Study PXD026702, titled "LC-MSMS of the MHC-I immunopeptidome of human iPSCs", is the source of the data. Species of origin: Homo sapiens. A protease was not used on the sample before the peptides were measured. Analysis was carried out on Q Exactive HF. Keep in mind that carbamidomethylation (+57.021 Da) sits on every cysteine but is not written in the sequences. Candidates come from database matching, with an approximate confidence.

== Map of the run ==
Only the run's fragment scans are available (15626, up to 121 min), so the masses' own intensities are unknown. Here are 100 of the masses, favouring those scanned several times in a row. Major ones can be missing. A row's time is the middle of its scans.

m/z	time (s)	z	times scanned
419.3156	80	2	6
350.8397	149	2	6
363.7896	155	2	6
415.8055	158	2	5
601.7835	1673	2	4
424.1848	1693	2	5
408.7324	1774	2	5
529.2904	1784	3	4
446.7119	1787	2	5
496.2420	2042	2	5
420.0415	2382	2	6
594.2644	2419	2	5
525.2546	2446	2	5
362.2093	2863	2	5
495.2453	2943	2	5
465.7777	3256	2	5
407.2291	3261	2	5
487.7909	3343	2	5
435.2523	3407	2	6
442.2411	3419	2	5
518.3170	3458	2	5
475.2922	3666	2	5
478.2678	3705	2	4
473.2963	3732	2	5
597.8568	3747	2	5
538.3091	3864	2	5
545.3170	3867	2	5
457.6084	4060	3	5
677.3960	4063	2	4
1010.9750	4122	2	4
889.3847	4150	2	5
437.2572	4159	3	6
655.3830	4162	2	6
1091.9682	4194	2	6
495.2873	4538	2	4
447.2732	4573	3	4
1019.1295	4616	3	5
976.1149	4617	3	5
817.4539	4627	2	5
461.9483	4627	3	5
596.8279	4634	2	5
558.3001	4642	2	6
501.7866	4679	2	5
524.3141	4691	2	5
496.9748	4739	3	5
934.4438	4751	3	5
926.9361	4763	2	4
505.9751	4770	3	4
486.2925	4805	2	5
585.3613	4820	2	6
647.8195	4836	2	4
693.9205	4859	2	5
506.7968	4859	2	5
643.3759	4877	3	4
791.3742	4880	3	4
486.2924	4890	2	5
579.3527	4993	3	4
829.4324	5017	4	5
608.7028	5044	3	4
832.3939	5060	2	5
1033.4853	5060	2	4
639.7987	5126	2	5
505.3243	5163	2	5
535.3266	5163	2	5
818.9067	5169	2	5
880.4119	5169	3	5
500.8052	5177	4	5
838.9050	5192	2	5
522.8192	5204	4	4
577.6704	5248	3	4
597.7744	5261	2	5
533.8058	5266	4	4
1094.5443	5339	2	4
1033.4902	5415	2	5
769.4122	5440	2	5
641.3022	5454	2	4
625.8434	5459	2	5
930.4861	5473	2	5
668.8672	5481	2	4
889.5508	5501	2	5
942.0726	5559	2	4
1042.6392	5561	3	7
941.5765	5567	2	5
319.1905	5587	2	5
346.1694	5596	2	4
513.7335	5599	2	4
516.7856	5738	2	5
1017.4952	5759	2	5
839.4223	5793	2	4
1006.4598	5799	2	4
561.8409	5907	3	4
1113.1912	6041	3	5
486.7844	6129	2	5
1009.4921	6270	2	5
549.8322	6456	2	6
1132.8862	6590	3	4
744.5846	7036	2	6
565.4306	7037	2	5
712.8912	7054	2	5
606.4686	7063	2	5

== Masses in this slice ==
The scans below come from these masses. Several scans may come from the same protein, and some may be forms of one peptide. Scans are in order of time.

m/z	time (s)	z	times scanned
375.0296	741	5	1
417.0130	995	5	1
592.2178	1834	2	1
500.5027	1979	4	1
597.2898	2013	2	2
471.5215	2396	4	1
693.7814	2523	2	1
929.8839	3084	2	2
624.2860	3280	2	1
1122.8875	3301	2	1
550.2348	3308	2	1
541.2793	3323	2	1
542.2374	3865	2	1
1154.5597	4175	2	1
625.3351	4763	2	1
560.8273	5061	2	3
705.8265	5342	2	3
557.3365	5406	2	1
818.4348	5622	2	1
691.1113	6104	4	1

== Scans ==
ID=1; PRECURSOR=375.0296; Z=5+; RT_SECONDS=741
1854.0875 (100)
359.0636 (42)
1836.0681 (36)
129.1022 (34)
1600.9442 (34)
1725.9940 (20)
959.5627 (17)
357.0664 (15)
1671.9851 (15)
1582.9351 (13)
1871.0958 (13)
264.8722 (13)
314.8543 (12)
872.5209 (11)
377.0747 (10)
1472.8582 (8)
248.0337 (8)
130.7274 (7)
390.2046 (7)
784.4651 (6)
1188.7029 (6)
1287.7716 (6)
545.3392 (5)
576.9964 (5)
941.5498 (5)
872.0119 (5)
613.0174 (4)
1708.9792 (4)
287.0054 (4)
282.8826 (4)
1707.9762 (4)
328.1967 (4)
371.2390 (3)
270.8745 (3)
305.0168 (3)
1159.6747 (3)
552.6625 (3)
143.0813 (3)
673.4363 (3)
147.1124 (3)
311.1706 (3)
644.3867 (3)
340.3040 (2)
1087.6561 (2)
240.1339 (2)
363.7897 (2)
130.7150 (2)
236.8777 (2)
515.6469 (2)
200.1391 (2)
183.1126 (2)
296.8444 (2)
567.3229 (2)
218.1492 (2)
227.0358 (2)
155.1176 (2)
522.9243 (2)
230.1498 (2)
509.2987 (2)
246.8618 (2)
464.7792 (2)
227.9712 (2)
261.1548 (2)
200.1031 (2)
Best candidate: KAAGAGKVTKSAQKAQKAK
Probability: 0.99
Protein: Elongation factor 1-alpha 1 (EEF1A1, P68104) (or a close relative)
Fragment assignments: 129.1022 [y(1)-H2O+], 147.1124 [y(1)+], 183.1126 [b(2)-NH3+], 200.1031 [internal-AAG], 200.1391 [b(2)+], 218.1492 [y(2)+], 311.1706 [b(4)-NH3+], 328.1967 [b(4)+], 509.2987 [b(16)+++], 545.3392 [y(5)+], 567.3229 [b(7)-NH3+], 644.3867 [y(12)++], 673.4363 [y(6)+], 784.4651 [b(9)+], 872.0119 [y(18)++], 872.5209 [y(8)+], 941.5498 [y(9)-H2O+], 959.5627 [y(9)+], 1087.6561 [y(10)+], 1188.7029 [y(11)+], 1287.7716 [y(12)+], 1582.9351 [y(16)-H2O+], 1600.9442 [y(16)+], 1671.9851 [y(17)+], 1707.9762 [b(18)-NH3+], 1708.9792 [b(18)-NH3+ iso1], 1725.9940 [y(18)-NH3+]

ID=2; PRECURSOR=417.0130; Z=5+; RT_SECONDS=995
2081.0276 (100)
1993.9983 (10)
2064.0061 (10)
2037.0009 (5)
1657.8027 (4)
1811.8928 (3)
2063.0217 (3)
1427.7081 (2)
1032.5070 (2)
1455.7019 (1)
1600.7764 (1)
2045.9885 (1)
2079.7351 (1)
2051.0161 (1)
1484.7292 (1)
Best candidate: (-17.03)-QRRTTSSSTRRSGGGGGRFS
Probability: 0.60
Competing matches: none of these, 0.40
Protein: Keratin, type II cytoskeletal 1 (KRT1, P04264) (or a close relative), if the peptide is right
Fragment assignments: 1427.7081 [b(13)-NH3+], 1455.7019 [y(15)+], 1484.7292 [b(14)-NH3+], 1657.8027 [y(17)+], 1811.8928 [b(18)-NH3+], 2081.0276 [prec+]

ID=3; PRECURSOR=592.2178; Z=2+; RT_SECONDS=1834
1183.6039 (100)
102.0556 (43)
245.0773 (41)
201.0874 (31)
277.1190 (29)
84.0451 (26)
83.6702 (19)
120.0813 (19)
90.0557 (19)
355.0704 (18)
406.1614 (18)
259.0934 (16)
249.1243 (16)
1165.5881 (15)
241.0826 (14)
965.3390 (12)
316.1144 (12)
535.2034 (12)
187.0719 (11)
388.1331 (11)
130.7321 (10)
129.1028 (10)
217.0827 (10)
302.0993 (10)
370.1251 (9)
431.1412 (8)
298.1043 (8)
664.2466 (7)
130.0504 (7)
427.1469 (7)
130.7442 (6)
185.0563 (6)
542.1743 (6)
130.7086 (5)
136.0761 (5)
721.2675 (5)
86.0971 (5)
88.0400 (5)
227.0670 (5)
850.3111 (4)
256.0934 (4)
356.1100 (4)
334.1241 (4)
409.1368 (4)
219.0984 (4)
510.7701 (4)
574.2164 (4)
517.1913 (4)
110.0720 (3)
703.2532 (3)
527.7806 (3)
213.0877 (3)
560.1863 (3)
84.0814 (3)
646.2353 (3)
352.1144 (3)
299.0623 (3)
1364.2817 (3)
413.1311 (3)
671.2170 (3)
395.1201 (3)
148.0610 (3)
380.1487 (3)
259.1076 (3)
Best candidate: FEEEEGEDEA
Probability: 0.99
Protein: Tubulin beta-2A chain (TUBB2A, Q13885) (or a close relative)
Fragment assignments: 84.0451 [Imm-E-H2O], 88.0400 [Imm-D], 90.0557 [y(1)+], 102.0556 [Imm-E], 120.0813 [Imm-F], 201.0874 [y(2)-H2O+], 219.0984 [y(2)+], 249.1243 [a(2)+], 259.1076 [b(2)-H2O+], 277.1190 [b(2)+], 302.0993 [internal-GED], 316.1144 [y(3)-H2O+], 334.1241 [y(3)+], 370.1251 [internal-EEE-H2O], 388.1331 [internal-EEE], 406.1614 [b(3)+], 431.1412 [internal-EGED], 517.1913 [b(4)-H2O+], 535.2034 [b(4)+], 646.2353 [b(5)-H2O+], 664.2466 [b(5)+], 703.2532 [b(6)-H2O+], 721.2675 [b(6)+], 850.3111 [b(7)+], 965.3390 [b(8)+]

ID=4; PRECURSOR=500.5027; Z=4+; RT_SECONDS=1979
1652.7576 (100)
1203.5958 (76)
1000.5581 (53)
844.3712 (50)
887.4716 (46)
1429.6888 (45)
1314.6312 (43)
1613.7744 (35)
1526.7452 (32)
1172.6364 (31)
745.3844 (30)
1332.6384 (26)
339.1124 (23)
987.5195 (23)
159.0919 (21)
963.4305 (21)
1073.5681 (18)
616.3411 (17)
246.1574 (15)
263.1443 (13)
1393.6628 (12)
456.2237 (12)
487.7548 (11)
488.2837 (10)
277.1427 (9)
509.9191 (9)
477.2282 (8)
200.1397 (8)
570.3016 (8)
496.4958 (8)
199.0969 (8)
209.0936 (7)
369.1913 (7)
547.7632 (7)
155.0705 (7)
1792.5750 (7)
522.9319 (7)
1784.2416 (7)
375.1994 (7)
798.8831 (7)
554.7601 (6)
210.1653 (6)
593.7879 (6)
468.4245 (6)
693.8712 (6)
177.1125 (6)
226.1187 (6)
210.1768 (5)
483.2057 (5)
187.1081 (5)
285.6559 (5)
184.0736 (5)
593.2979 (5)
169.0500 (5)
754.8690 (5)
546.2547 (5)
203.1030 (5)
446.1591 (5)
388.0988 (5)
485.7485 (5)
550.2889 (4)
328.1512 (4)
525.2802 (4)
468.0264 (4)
Best candidate: WAKSPPESENKEQLEAR
Probability: 0.99
Protein: Squalene monooxygenase (SQLE, Q14534)
Fragment assignments: 159.0919 [Imm-W], 200.1397 [internal-AK], 246.1574 [y(2)+], 277.1427 [b(5)-NH3++], 285.6559 [b(5)++], 369.1913 [b(3)-NH3+], 375.1994 [y(3)+], 456.2237 [b(4)-NH3+], 485.7485 [y(8)-NH3++], 488.2837 [y(4)+], 554.7601 [b(10)-H2O++], 570.3016 [b(5)+], 593.2979 [y(10)-H2O++], 593.7879 [y(10)-NH3++], 616.3411 [y(5)+], 745.3844 [y(6)+], 754.8690 [y(13)-H2O++], 798.8831 [y(14)-NH3++], 987.5195 [y(8)+], 1203.5958 [y(10)+], 1314.6312 [y(11)-H2O+], 1332.6384 [y(11)+], 1429.6888 [y(12)+], 1526.7452 [y(13)+], 1613.7744 [y(14)+]

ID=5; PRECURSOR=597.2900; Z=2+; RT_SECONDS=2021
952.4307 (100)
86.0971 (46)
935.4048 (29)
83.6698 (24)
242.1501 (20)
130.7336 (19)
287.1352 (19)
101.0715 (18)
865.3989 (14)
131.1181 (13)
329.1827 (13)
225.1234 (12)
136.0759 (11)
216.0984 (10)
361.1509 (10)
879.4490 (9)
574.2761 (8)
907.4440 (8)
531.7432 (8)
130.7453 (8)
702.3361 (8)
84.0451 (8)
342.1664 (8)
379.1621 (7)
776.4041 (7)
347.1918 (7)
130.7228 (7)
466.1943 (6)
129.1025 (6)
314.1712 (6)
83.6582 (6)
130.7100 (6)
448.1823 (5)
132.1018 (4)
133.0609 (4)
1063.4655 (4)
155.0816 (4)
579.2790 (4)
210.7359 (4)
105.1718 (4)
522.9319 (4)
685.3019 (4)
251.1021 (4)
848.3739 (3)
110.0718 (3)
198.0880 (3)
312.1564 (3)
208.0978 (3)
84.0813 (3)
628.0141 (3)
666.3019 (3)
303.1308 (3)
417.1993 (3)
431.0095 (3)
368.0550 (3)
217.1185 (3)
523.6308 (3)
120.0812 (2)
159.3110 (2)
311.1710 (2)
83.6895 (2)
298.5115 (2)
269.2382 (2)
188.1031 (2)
Best candidate: IQSYQRMPGN
Probability: 0.99
Protein: Sentrin-specific protease 3 (SENP3, Q9H4L4)
Fragment assignments: 84.0451 [Imm-Q-NH3], 86.0971 [Imm-L/I], 101.0715 [Imm-Q], 133.0609 [y(1)+], 136.0759 [Imm-Y], 155.0816 [internal-PG], 188.1031 [internal-QS-CO], 198.0880 [internal-QS-H2O], 216.0984 [internal-QS], 225.1234 [b(2)-NH3+], 242.1501 [b(2)+], 251.1021 [internal-SY], 287.1352 [y(3)+], 311.1710 [b(3)-H2O+], 312.1564 [b(3)-NH3+], 329.1827 [b(3)+], 361.1509 [internal-QSY-H2O], 379.1621 [internal-QSY], 531.7432 [y(9)-H2O++], 574.2761 [y(5)+], 702.3361 [y(6)+], 776.4041 [b(6)+], 848.3739 [y(7)-NH3+], 865.3989 [y(7)+], 879.4490 [a(7)+], 907.4440 [b(7)+], 935.4048 [y(8)-NH3+], 952.4307 [y(8)+], 1063.4655 [y(9)-NH3+]

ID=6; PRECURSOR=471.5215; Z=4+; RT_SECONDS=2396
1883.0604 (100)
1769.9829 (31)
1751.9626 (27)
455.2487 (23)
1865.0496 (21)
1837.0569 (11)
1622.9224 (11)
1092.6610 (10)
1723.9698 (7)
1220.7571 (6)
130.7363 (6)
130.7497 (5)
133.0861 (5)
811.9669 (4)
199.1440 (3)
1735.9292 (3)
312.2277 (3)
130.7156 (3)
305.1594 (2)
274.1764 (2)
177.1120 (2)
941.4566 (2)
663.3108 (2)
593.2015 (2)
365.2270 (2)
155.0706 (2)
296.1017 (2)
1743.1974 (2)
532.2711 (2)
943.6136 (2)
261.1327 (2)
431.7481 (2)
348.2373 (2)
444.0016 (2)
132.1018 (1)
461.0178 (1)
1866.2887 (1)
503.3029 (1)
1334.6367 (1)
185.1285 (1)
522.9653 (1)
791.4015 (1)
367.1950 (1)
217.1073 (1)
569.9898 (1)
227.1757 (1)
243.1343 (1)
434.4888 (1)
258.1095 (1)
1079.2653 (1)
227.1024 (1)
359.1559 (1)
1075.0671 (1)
Best candidate: IGRLVRPKGDKMRDEL
Probability: 0.99
Protein: Serpin H1 (SERPINH1, P50454)
Fragment assignments: 132.1018 [y(1)+], 243.1343 [y(2)-H2O+], 348.2373 [b(6)++], 503.3029 [b(13)+++], 532.2711 [y(4)+], 663.3108 [y(5)+], 791.4015 [y(6)+], 811.9669 [b(14)++], 1092.6610 [b(10)+], 1220.7571 [b(11)+], 1622.9224 [b(14)+], 1723.9698 [a(15)+], 1751.9626 [b(15)+], 1769.9829 [y(15)+], 1883.0604 [prec+]

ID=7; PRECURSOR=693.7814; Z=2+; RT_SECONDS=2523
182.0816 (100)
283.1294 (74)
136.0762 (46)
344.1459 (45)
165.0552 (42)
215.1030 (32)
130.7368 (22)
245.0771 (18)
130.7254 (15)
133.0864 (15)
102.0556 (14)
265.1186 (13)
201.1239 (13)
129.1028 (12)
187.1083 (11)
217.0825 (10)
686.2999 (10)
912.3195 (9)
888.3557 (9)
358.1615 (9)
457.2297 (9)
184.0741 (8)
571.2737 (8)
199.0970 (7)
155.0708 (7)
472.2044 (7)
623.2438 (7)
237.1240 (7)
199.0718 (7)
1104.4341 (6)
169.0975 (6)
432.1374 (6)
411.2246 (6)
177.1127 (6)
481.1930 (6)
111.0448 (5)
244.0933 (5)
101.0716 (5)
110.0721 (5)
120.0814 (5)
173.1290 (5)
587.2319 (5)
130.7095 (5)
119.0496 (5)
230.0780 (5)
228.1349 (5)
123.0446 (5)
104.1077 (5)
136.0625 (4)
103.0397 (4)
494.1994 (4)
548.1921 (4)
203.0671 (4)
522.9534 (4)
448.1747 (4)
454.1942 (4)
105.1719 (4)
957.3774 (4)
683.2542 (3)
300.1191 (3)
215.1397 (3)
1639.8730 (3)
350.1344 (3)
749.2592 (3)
Best candidate: VDELNDSDSETY
Probability: 0.99
Protein: Serine/threonine-protein phosphatase 6 regulatory ankyrin repeat subunit A (ANKRD28, O15084)
Fragment assignments: 102.0556 [Imm-E], 136.0762 [Imm-Y], 182.0816 [y(1)+], 187.1083 [a(2)+], 199.0718 [internal-SE-H2O], 203.0671 [internal-DS], 215.1030 [b(2)+], 217.0825 [internal-SE], 228.1349 [internal-LN], 230.0780 [internal-ND], 245.0771 [internal-DE], 265.1186 [y(2)-H2O+], 283.1294 [y(2)+], 344.1459 [b(3)+], 358.1615 [internal-DEL], 432.1374 [internal-NDSD], 457.2297 [b(4)+], 472.2044 [internal-DELN], 481.1930 [y(4)-H2O+], 571.2737 [b(5)+], 683.2542 [y(6)-H2O+], 686.2999 [b(6)+], 888.3557 [b(8)+], 912.3195 [y(8)-H2O+], 957.3774 [b(9)-H2O+], 1104.4341 [b(10)+]

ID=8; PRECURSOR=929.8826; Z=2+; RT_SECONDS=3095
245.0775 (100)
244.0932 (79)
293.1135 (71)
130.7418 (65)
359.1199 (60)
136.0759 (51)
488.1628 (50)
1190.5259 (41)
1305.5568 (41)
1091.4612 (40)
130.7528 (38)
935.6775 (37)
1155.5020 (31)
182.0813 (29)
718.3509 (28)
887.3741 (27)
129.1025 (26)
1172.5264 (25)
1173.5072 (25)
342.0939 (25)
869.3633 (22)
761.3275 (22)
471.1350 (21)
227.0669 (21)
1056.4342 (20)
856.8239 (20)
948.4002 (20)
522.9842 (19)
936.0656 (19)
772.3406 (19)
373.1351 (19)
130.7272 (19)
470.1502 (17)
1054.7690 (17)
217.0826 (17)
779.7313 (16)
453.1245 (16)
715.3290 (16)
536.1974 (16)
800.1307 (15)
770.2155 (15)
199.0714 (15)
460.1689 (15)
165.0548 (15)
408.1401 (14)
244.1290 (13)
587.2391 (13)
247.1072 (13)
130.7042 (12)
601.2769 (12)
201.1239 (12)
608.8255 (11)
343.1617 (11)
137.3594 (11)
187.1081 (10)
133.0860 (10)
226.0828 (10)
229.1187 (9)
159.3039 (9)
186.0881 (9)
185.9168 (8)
Best candidate: EDIDKNGDGFVDQDEY
Probability: 0.99
Protein: Reticulocalbin-1 (RCN1, Q15293)
Fragment assignments: 136.0759 [Imm-Y], 182.0813 [y(1)+], 217.0826 [a(2)+], 227.0669 [b(2)-H2O+], 245.0775 [b(2)+], 293.1135 [y(2)-H2O+], 343.1617 [internal-VDQ], 359.1199 [internal-DQD], 373.1351 [internal-QDE], 408.1401 [y(3)-H2O+], 488.1628 [internal-DQDE], 536.1974 [y(4)-H2O+], 601.2769 [b(5)+], 715.3290 [b(6)+], 772.3406 [b(7)+], 869.3633 [b(8)-H2O+], 887.3741 [b(8)+], 1091.4612 [b(10)+], 1172.5264 [b(11)-H2O+], 1173.5072 [b(11)-NH3+], 1190.5259 [b(11)+], 1305.5568 [b(12)+]

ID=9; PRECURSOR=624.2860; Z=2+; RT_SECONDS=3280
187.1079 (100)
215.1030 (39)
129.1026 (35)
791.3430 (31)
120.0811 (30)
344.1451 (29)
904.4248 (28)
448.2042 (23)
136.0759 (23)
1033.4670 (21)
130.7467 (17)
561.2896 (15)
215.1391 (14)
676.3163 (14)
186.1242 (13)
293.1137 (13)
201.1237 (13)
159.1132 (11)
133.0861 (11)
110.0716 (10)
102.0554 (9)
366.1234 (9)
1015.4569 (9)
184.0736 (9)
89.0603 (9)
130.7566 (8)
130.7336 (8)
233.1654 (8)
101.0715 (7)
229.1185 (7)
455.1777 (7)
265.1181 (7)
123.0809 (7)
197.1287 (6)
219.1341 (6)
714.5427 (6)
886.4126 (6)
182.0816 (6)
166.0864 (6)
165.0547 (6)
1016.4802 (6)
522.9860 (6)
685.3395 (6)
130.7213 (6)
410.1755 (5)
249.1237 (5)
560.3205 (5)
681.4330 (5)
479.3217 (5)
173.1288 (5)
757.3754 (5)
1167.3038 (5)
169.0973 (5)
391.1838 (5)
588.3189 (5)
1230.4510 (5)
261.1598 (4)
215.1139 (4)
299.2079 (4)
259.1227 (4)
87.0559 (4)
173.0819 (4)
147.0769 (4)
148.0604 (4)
Best candidate: DVELDDLGKDE
Probability: 0.99
Protein: Protein disulfide-isomerase A6 (PDIA6, Q15084)
Fragment assignments: 102.0554 [Imm-E], 148.0604 [y(1)+], 186.1242 [internal-GK], 187.1079 [a(2)+], 201.1237 [internal-VE-CO], 215.1030 [b(2)+], 229.1185 [internal-VE], 299.2079 [internal-LGK], 344.1451 [b(3)+], 391.1838 [y(3)+], 448.2042 [y(4)+], 561.2896 [y(5)+], 676.3163 [y(6)+], 791.3430 [y(7)+], 886.4126 [y(8)-H2O+], 904.4248 [y(8)+], 1015.4569 [y(9)-H2O+], 1033.4670 [y(9)+]

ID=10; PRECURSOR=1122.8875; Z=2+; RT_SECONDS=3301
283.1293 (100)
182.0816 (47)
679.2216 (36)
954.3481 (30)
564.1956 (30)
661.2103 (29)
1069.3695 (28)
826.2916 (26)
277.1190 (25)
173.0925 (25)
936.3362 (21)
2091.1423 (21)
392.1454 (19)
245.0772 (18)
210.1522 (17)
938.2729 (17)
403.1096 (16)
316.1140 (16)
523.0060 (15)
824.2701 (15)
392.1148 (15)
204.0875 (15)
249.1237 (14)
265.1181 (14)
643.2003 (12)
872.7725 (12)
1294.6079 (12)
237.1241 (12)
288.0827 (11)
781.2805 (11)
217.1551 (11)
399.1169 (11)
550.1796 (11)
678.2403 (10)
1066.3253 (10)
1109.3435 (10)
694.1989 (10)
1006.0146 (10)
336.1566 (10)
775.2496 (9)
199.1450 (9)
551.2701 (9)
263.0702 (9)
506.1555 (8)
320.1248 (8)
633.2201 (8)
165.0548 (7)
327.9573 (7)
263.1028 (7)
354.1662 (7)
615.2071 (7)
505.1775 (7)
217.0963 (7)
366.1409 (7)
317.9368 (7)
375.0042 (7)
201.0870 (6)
Best candidate: FEDGDDFGADSDDNM(+15.99)DEATY
Probability: 0.99
Protein: DNA-directed RNA polymerase III subunit RPC7 (POLR3G, O15318)
Fragment assignments: 173.0925 [internal-AT], 182.0816 [y(1)+], 201.0870 [internal-EA], 245.0772 [internal-ED], 249.1237 [a(2)+], 263.0702 [internal-M(+15.99)D], 263.1028 [internal-DF], 265.1181 [y(2)-H2O+], 277.1190 [b(2)+], 283.1293 [y(2)+], 288.0827 [internal-DGD], 316.1140 [internal-DEA], 320.1248 [internal-DFG], 336.1566 [y(3)-H2O+], 354.1662 [y(3)+], 392.1148 [internal-M(+15.99)DE], 392.1454 [b(3)+], 403.1096 [internal-DGDD], 506.1555 [internal-NM(+15.99)DE], 564.1956 [b(5)+], 661.2103 [b(6)-H2O+], 679.2216 [b(6)+], 826.2916 [b(7)+], 936.3362 [b(9)-H2O+], 954.3481 [b(9)+], 1069.3695 [b(10)+]

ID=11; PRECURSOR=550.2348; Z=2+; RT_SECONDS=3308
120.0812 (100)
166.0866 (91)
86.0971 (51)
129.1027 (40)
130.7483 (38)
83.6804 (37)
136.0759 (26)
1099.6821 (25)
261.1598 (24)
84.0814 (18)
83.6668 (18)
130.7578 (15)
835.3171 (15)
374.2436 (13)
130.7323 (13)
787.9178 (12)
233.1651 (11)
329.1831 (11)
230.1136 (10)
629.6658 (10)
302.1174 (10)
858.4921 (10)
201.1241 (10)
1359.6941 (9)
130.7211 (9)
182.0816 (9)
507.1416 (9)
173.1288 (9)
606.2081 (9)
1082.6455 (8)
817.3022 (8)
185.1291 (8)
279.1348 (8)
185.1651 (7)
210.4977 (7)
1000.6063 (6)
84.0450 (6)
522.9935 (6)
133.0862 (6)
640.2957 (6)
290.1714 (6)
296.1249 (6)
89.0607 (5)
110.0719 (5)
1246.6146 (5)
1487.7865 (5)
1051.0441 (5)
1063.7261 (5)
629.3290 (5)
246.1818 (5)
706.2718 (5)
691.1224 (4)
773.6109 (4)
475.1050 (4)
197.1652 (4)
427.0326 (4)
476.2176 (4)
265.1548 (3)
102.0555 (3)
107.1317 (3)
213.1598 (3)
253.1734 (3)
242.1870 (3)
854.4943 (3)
Best candidate: TQVM(+15.99)DDEVF
Probability: 0.99
Protein: Microsomal glutathione S-transferase 1 (MGST1, P10620)
Fragment assignments: 84.0450 [Imm-E-H2O], 102.0555 [Imm-E], 120.0812 [Imm-F], 166.0866 [y(1)+], 230.1136 [b(2)+], 265.1548 [y(2)+], 329.1831 [b(3)+], 476.2176 [b(4)+], 507.1416 [internal-M(+15.99)DDE], 706.2718 [b(6)+], 817.3022 [b(7)-H2O+], 835.3171 [b(7)+]

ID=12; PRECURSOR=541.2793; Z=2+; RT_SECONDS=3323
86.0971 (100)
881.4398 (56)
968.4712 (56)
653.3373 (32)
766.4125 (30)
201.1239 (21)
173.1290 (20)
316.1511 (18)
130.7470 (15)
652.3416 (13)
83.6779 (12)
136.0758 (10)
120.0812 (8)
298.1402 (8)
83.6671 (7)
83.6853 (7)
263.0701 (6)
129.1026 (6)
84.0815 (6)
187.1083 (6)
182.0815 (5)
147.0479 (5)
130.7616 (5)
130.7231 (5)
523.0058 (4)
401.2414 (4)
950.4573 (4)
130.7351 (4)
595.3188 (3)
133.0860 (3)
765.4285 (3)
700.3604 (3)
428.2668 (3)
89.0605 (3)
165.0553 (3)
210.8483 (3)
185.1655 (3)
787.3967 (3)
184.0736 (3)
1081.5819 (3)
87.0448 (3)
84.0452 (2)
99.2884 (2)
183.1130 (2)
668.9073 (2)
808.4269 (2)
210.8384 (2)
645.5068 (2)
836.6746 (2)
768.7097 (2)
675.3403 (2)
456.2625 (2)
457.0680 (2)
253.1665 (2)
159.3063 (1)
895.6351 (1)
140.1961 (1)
Best candidate: ISDLIRDSY
Probability: 0.85
Competing matches: none of these, 0.15
Fragment assignments: 86.0971 [Imm-L/I], 136.0758 [Imm-Y], 173.1290 [a(2)+], 182.0815 [y(1)+], 183.1130 [b(2)-H2O+], 201.1239 [b(2)+], 298.1402 [b(3)-H2O+], 316.1511 [b(3)+], 766.4125 [y(6)+], 881.4398 [y(7)+], 950.4573 [y(8)-H2O+], 968.4712 [y(8)+]

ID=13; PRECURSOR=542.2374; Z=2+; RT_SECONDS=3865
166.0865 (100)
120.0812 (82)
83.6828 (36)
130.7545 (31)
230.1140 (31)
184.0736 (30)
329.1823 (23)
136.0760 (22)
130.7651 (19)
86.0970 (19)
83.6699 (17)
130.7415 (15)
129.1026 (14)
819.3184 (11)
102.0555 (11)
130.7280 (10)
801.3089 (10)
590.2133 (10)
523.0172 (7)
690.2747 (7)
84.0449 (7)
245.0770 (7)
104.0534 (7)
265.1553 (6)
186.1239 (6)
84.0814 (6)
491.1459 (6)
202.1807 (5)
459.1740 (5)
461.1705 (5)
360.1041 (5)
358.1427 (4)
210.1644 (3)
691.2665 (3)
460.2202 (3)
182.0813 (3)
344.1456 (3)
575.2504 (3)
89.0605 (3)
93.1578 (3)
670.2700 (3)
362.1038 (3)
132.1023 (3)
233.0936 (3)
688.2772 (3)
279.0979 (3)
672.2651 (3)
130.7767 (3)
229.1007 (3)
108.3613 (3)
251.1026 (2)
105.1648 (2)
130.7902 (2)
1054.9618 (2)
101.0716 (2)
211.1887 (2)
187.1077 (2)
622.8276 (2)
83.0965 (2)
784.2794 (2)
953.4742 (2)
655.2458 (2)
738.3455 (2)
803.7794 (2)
Against scan 11, the neutral mass is about 15.99 Da lighter. The peaks in common include scan 11's b(2)+, b(3)+, y(1)+ and y(2)+. Moved by the same mass: scan 11's b(4)+ to 460.2202, b(6)+ to 690.2747, b(7)+ to 819.3184.
Best candidate: TQVMDDEVF
Probability: 0.99
Protein: Microsomal glutathione S-transferase 1 (MGST1, P10620)
Fragment assignments: 84.0449 [Imm-E-H2O], 101.0716 [Imm-Q], 102.0555 [Imm-E], 104.0534 [Imm-M], 120.0812 [Imm-F], 166.0865 [y(1)+], 230.1140 [b(2)+], 245.0770 [internal-DE], 265.1553 [y(2)+], 329.1823 [b(3)+], 344.1456 [internal-DEV], 360.1041 [internal-DDE], 362.1038 [internal-MDD], 459.1740 [internal-DDEV], 460.2202 [b(4)+], 461.1705 [internal-VMDD], 491.1459 [internal-MDDE], 575.2504 [b(5)+], 672.2651 [b(6)-H2O+], 690.2747 [b(6)+], 801.3089 [b(7)-H2O+], 819.3184 [b(7)+]

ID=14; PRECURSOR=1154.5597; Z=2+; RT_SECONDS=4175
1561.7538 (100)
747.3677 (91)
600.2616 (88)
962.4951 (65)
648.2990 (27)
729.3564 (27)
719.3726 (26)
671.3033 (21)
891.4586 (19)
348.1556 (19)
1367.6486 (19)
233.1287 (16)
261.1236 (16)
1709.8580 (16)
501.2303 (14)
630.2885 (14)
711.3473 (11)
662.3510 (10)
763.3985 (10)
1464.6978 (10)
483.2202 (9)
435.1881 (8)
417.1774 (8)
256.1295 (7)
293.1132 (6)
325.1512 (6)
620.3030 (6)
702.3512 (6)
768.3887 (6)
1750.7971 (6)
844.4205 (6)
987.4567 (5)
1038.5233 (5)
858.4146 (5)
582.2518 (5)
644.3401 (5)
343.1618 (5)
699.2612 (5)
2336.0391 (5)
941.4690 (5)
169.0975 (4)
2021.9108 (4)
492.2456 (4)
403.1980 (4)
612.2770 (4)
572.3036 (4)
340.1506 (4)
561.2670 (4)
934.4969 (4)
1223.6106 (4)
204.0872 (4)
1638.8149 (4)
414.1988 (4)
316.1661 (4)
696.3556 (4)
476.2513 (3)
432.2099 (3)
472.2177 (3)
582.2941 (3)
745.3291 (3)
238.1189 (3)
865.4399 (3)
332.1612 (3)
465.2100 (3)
Best candidate: FPASSSAVPPPPSSVTGAAPYSSF
Probability: 0.90
Protein: Insulin-like growth factor 2 mRNA-binding protein 1 (IGF2BP1, Q9NZI8)
Fragment assignments: 169.0975 [internal-PA], 233.1287 [internal-PY-CO], 238.1189 [internal-PAS-H2O], 256.1295 [internal-PAS], 261.1236 [internal-PY], 316.1661 [b(3)+], 332.1612 [internal-APY], 340.1506 [y(3)+], 343.1618 [internal-PASS], 348.1556 [internal-PYS], 403.1980 [b(4)+], 435.1881 [internal-PYSS], 472.2177 [b(5)-H2O+], 476.2513 [internal-PPPPS], 501.2303 [internal-PASSSA], 582.2518 [y(5)-H2O+], 600.2616 [y(5)+], 620.3030 [a(7)+], 630.2885 [b(7)-H2O+], 648.2990 [b(7)+], 671.3033 [y(6)+], 719.3726 [a(8)+], 729.3564 [b(8)-H2O+], 747.3677 [b(8)+], 844.4205 [b(9)+], 941.4690 [b(10)+], 1038.5233 [b(11)+], 1367.6486 [y(14)+], 1464.6978 [y(15)+], 1561.7538 [y(16)+]

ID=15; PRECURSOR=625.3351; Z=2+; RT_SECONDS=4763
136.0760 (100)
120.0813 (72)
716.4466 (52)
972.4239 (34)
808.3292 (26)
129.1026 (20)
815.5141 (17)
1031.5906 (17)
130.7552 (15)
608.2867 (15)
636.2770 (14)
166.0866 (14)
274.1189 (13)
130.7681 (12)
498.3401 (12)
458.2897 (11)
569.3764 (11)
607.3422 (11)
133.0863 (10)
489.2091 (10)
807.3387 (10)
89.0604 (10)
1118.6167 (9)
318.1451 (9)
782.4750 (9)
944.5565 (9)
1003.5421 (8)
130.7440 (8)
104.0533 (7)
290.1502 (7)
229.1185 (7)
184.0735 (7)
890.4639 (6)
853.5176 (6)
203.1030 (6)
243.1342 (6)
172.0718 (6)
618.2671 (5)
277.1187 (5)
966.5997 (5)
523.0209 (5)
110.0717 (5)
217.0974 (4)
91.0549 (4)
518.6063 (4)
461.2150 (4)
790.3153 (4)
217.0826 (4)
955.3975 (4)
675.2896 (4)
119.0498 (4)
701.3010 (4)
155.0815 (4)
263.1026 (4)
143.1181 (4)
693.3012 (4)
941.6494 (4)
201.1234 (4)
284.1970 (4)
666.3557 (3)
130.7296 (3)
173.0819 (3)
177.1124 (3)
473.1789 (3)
Best candidate: MSSEVFAPLLR
Probability: 0.99
Protein: Transcription factor E2F4 (E2F4, Q16254)
Fragment assignments: 104.0533 [Imm-M], 120.0813 [Imm-F], 498.3401 [y(4)+], 569.3764 [y(5)+], 716.4466 [y(6)+], 815.5141 [y(7)+], 944.5565 [y(8)+], 1031.5906 [y(9)+], 1118.6167 [y(10)+]

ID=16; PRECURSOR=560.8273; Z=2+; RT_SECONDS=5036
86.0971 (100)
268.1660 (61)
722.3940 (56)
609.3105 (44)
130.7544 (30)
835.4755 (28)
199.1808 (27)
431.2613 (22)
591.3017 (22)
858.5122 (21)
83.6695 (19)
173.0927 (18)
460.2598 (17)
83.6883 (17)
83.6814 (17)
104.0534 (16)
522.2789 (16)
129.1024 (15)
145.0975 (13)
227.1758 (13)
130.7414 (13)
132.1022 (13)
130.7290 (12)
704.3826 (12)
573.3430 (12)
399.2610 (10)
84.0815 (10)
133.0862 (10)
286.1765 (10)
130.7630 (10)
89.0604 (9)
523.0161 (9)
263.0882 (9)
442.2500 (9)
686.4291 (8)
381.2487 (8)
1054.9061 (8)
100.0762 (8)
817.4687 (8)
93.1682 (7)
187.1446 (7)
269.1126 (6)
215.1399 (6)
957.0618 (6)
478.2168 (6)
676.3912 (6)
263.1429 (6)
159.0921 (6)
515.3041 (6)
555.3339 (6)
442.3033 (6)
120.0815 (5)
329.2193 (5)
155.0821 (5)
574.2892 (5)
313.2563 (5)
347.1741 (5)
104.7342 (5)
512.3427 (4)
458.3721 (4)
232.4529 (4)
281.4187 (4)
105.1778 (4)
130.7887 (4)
Best candidate: ATIILSKMML
Probability: 0.99
Protein: Microsomal glutathione S-transferase 1 (MGST1, P10620)
Fragment assignments: 84.0815 [Imm-K-NH3], 86.0971 [Imm-L/I], 104.0534 [Imm-M], 132.1022 [y(1)+], 145.0975 [a(2)+], 155.0821 [b(2)-H2O+], 173.0927 [b(2)+], 187.1446 [internal-TI-CO], 199.1808 [internal-II-CO], 215.1399 [internal-TI], 227.1758 [internal-II], 263.0882 [internal-MM], 263.1429 [y(2)+], 268.1660 [b(3)-H2O+], 286.1765 [b(3)+], 329.2193 [internal-LSK], 347.1741 [internal-SKM], 381.2487 [b(4)-H2O+], 399.2610 [b(4)+], 442.3033 [internal-ILSK], 460.2598 [internal-LSKM], 478.2168 [internal-SKMM], 512.3427 [b(5)+], 522.2789 [y(4)+], 591.3017 [y(5)-H2O+], 609.3105 [y(5)+], 704.3826 [y(6)-H2O+], 722.3940 [y(6)+], 817.4687 [y(7)-H2O+], 835.4755 [y(7)+], 858.5122 [b(8)+]

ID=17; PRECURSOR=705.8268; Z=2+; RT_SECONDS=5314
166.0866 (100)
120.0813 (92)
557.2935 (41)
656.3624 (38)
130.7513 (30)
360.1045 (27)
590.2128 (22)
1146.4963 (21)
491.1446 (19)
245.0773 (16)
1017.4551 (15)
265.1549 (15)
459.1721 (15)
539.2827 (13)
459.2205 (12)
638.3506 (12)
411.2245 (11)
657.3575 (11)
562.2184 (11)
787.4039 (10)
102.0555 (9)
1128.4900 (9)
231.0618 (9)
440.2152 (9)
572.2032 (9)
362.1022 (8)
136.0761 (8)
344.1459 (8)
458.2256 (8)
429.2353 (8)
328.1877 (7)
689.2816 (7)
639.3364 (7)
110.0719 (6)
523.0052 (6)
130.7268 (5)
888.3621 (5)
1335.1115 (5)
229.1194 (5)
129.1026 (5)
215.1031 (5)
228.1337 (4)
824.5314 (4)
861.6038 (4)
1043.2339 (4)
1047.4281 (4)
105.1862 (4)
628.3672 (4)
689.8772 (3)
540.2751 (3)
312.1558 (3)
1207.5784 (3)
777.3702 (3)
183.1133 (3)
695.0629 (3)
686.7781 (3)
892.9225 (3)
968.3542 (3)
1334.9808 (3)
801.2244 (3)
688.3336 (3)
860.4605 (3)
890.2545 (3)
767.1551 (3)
Relative to scan 13, the neutral mass is about 327.18 Da heavier. Recurring here: scan 13's y(1)+ and y(2)+. Shifted by that mass: scan 13's b(2)+ to 557.2935 (b(5)+ here), b(3)+ to 656.3624 (b(6)+ here), b(4)+ to 787.4039 (b(7)+ here), b(6)+ to 1017.4551 (b(9)+ here), b(7)+ to 1146.4963 (b(10)+ here).
Best candidate: VDLTQVMDDEVF
Probability: 0.99
Protein: Microsomal glutathione S-transferase 1 (MGST1, P10620)
Fragment assignments: 102.0555 [Imm-E], 120.0813 [Imm-F], 166.0866 [y(1)+], 215.1031 [b(2)+], 228.1337 [internal-QV], 229.1194 [internal-DL], 231.0618 [internal-DD], 245.0773 [internal-DE], 265.1549 [y(2)+], 328.1877 [b(3)+], 344.1459 [internal-DEV], 360.1045 [internal-DDE], 362.1022 [internal-MDD], 411.2245 [b(4)-H2O+], 429.2353 [b(4)+], 458.2256 [internal-DLTQ], 459.1721 [internal-DDEV], 491.1446 [internal-MDDE], 539.2827 [b(5)-H2O+], 557.2935 [b(5)+], 628.3672 [a(6)+], 638.3506 [b(6)-H2O+], 639.3364 [b(6)-NH3+], 656.3624 [b(6)+], 787.4039 [b(7)+], 1017.4551 [b(9)+], 1128.4900 [b(10)-H2O+], 1146.4963 [b(10)+]

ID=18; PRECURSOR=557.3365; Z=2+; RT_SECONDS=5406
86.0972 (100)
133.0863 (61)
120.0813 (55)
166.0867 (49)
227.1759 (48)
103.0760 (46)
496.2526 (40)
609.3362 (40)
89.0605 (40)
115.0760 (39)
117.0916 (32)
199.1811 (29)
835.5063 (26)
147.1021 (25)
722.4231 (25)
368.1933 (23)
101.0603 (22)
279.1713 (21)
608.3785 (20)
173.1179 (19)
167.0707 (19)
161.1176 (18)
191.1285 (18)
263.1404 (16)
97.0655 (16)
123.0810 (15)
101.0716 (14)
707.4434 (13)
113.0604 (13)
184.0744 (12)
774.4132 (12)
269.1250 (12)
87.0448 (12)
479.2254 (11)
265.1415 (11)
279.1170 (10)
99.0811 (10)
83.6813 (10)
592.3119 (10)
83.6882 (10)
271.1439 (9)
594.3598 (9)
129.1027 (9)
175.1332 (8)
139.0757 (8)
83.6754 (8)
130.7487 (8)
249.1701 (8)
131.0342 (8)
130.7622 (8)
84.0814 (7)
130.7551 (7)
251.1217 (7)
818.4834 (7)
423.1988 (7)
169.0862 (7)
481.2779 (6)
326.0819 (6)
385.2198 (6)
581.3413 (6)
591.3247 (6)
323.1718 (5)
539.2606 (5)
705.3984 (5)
Best candidate: ILIPNGVQIF
Probability: 0.95
Protein: Spartin (SPART, Q8N0X7)
Fragment assignments: 86.0972 [Imm-L/I], 101.0716 [Imm-Q], 120.0813 [Imm-F], 166.0867 [y(1)+], 199.1811 [a(2)+], 227.1759 [b(2)+], 269.1250 [internal-PNG], 279.1713 [y(2)+], 368.1933 [internal-PNGV], 496.2526 [internal-PNGVQ], 608.3785 [b(6)+], 609.3362 [internal-PNGVQI], 707.4434 [b(7)+], 774.4132 [y(7)+], 818.4834 [b(8)-NH3+], 835.5063 [b(8)+]

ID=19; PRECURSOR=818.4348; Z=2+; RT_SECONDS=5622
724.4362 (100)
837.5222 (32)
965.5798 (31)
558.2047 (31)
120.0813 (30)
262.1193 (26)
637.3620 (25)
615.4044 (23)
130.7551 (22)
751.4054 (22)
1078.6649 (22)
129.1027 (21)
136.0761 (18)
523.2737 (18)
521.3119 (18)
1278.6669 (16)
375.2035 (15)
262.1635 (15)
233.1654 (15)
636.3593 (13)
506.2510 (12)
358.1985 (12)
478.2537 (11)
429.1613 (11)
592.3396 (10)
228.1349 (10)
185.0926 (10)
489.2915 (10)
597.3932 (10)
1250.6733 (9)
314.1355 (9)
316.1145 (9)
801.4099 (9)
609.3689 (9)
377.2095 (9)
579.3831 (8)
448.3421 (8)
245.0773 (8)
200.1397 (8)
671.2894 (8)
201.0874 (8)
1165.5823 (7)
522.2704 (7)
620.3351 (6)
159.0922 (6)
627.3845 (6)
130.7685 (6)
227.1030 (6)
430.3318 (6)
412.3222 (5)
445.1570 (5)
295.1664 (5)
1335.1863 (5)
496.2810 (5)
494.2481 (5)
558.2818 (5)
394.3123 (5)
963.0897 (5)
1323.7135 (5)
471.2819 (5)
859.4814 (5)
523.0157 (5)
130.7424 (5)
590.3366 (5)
Best candidate: (+42.01)-AAEDELQLPRLPEL
Probability: 0.99
Protein: Immunoglobulin-binding protein 1 (IGBP1, P78318)
Fragment assignments: 185.0926 [b(2)+], 314.1355 [b(3)+], 316.1145 [internal-AED], 358.1985 [y(3)+], 429.1613 [b(4)+], 445.1570 [internal-AEDE], 471.2819 [y(4)+], 558.2047 [b(5)+], 609.3689 [y(5)-H2O+], 627.3845 [y(5)+], 671.2894 [b(6)+], 724.4362 [y(6)+], 837.5222 [y(7)+], 965.5798 [y(8)+], 1078.6649 [y(9)+], 1165.5823 [b(10)+], 1250.6733 [a(11)+], 1278.6669 [b(11)+]

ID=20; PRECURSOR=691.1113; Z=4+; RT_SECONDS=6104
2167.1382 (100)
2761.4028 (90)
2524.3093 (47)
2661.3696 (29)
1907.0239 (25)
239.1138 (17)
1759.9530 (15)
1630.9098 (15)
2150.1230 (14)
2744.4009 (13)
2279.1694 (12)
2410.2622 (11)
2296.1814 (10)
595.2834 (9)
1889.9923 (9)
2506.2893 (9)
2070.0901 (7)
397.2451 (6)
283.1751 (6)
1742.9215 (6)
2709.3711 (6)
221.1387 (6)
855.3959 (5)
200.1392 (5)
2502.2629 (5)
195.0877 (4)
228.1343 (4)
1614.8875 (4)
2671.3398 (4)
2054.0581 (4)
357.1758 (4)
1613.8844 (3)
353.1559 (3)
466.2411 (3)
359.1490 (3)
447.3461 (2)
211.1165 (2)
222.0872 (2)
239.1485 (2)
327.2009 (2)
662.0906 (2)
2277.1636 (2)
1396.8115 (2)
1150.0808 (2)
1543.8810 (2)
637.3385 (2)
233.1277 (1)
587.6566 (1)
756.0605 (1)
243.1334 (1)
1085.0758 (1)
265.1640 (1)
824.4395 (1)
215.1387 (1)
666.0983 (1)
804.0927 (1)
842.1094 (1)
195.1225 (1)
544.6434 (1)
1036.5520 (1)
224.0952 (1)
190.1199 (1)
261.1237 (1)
Best candidate: THNLEPYFESFINNLRRRVDQL
Probability: 0.99
Protein: Keratin, type II cytoskeletal 1 (KRT1, P04264) (or a close relative)
Fragment assignments: 200.1392 [internal-NL-CO], 211.1165 [a(2)+], 228.1343 [internal-NL], 233.1277 [internal-PY-CO], 239.1138 [b(2)+], 243.1334 [y(2)-NH3+], 261.1237 [internal-PY], 353.1559 [b(3)+], 357.1758 [y(3)-H2O+], 466.2411 [b(4)+], 595.2834 [b(5)+], 855.3959 [b(7)+], 1396.8115 [y(11)+], 1543.8810 [y(12)+], 1613.8844 [y(13)-NH3+], 1614.8875 [y(13)-NH3+ iso1], 1630.9098 [y(13)+], 1742.9215 [y(14)-NH3+], 1759.9530 [y(14)+], 1889.9923 [y(15)-NH3+], 1907.0239 [y(15)+], 2070.0901 [y(16)+], 2150.1230 [y(17)-NH3+], 2167.1382 [y(17)+], 2279.1694 [y(18)-NH3+], 2296.1814 [y(18)+], 2502.2629 [b(20)+], 2506.2893 [y(20)-NH3+], 2761.4028 [prec+]

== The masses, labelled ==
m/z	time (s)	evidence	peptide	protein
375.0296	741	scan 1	KAAGAGKVTKSAQKAQKAK	EEF1A1 (or a close relative)
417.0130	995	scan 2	(-17.03)-QRRTTSSSTRRSGGGGGRFS (uncertain)	KRT1 (or a close relative), if the peptide is right
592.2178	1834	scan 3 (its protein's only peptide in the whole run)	FEEEEGEDEA	TUBB2A (or a close relative) (rests on one peptide)
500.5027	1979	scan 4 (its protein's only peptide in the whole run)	WAKSPPESENKEQLEAR	SQLE (rests on one peptide)
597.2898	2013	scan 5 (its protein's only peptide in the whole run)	IQSYQRMPGN	SENP3 (rests on one peptide)
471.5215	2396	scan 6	IGRLVRPKGDKMRDEL	SERPINH1
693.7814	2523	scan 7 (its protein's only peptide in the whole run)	VDELNDSDSETY	ANKRD28 (rests on one peptide)
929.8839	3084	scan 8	EDIDKNGDGFVDQDEY	RCN1
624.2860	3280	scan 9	DVELDDLGKDE	PDIA6
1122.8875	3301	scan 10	FEDGDDFGADSDDNM(+15.99)DEATY	POLR3G
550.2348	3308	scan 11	TQVM(+15.99)DDEVF	MGST1
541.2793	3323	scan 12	ISDLIRDSY	-
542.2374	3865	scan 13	TQVMDDEVF	MGST1
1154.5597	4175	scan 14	FPASSSAVPPPPSSVTGAAPYSSF	IGF2BP1
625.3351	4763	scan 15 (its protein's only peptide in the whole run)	MSSEVFAPLLR	E2F4 (rests on one peptide)
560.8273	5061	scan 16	ATIILSKMML	MGST1
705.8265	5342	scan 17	VDLTQVMDDEVF	MGST1
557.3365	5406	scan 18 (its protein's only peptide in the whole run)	ILIPNGVQIF	SPART (rests on one peptide)
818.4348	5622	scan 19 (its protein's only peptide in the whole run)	(+42.01)-AAEDELQLPRLPEL	IGBP1 (rests on one peptide)
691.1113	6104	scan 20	THNLEPYFESFINNLRRRVDQL	KRT1 (or a close relative)

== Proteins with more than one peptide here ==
- Scans 11, 13, 16 and 17: 3 peptides of Microsomal glutathione S-transferase 1 (MGST1, P10620). These scans cover residues 2-13 and 20-29 of its 155 residues.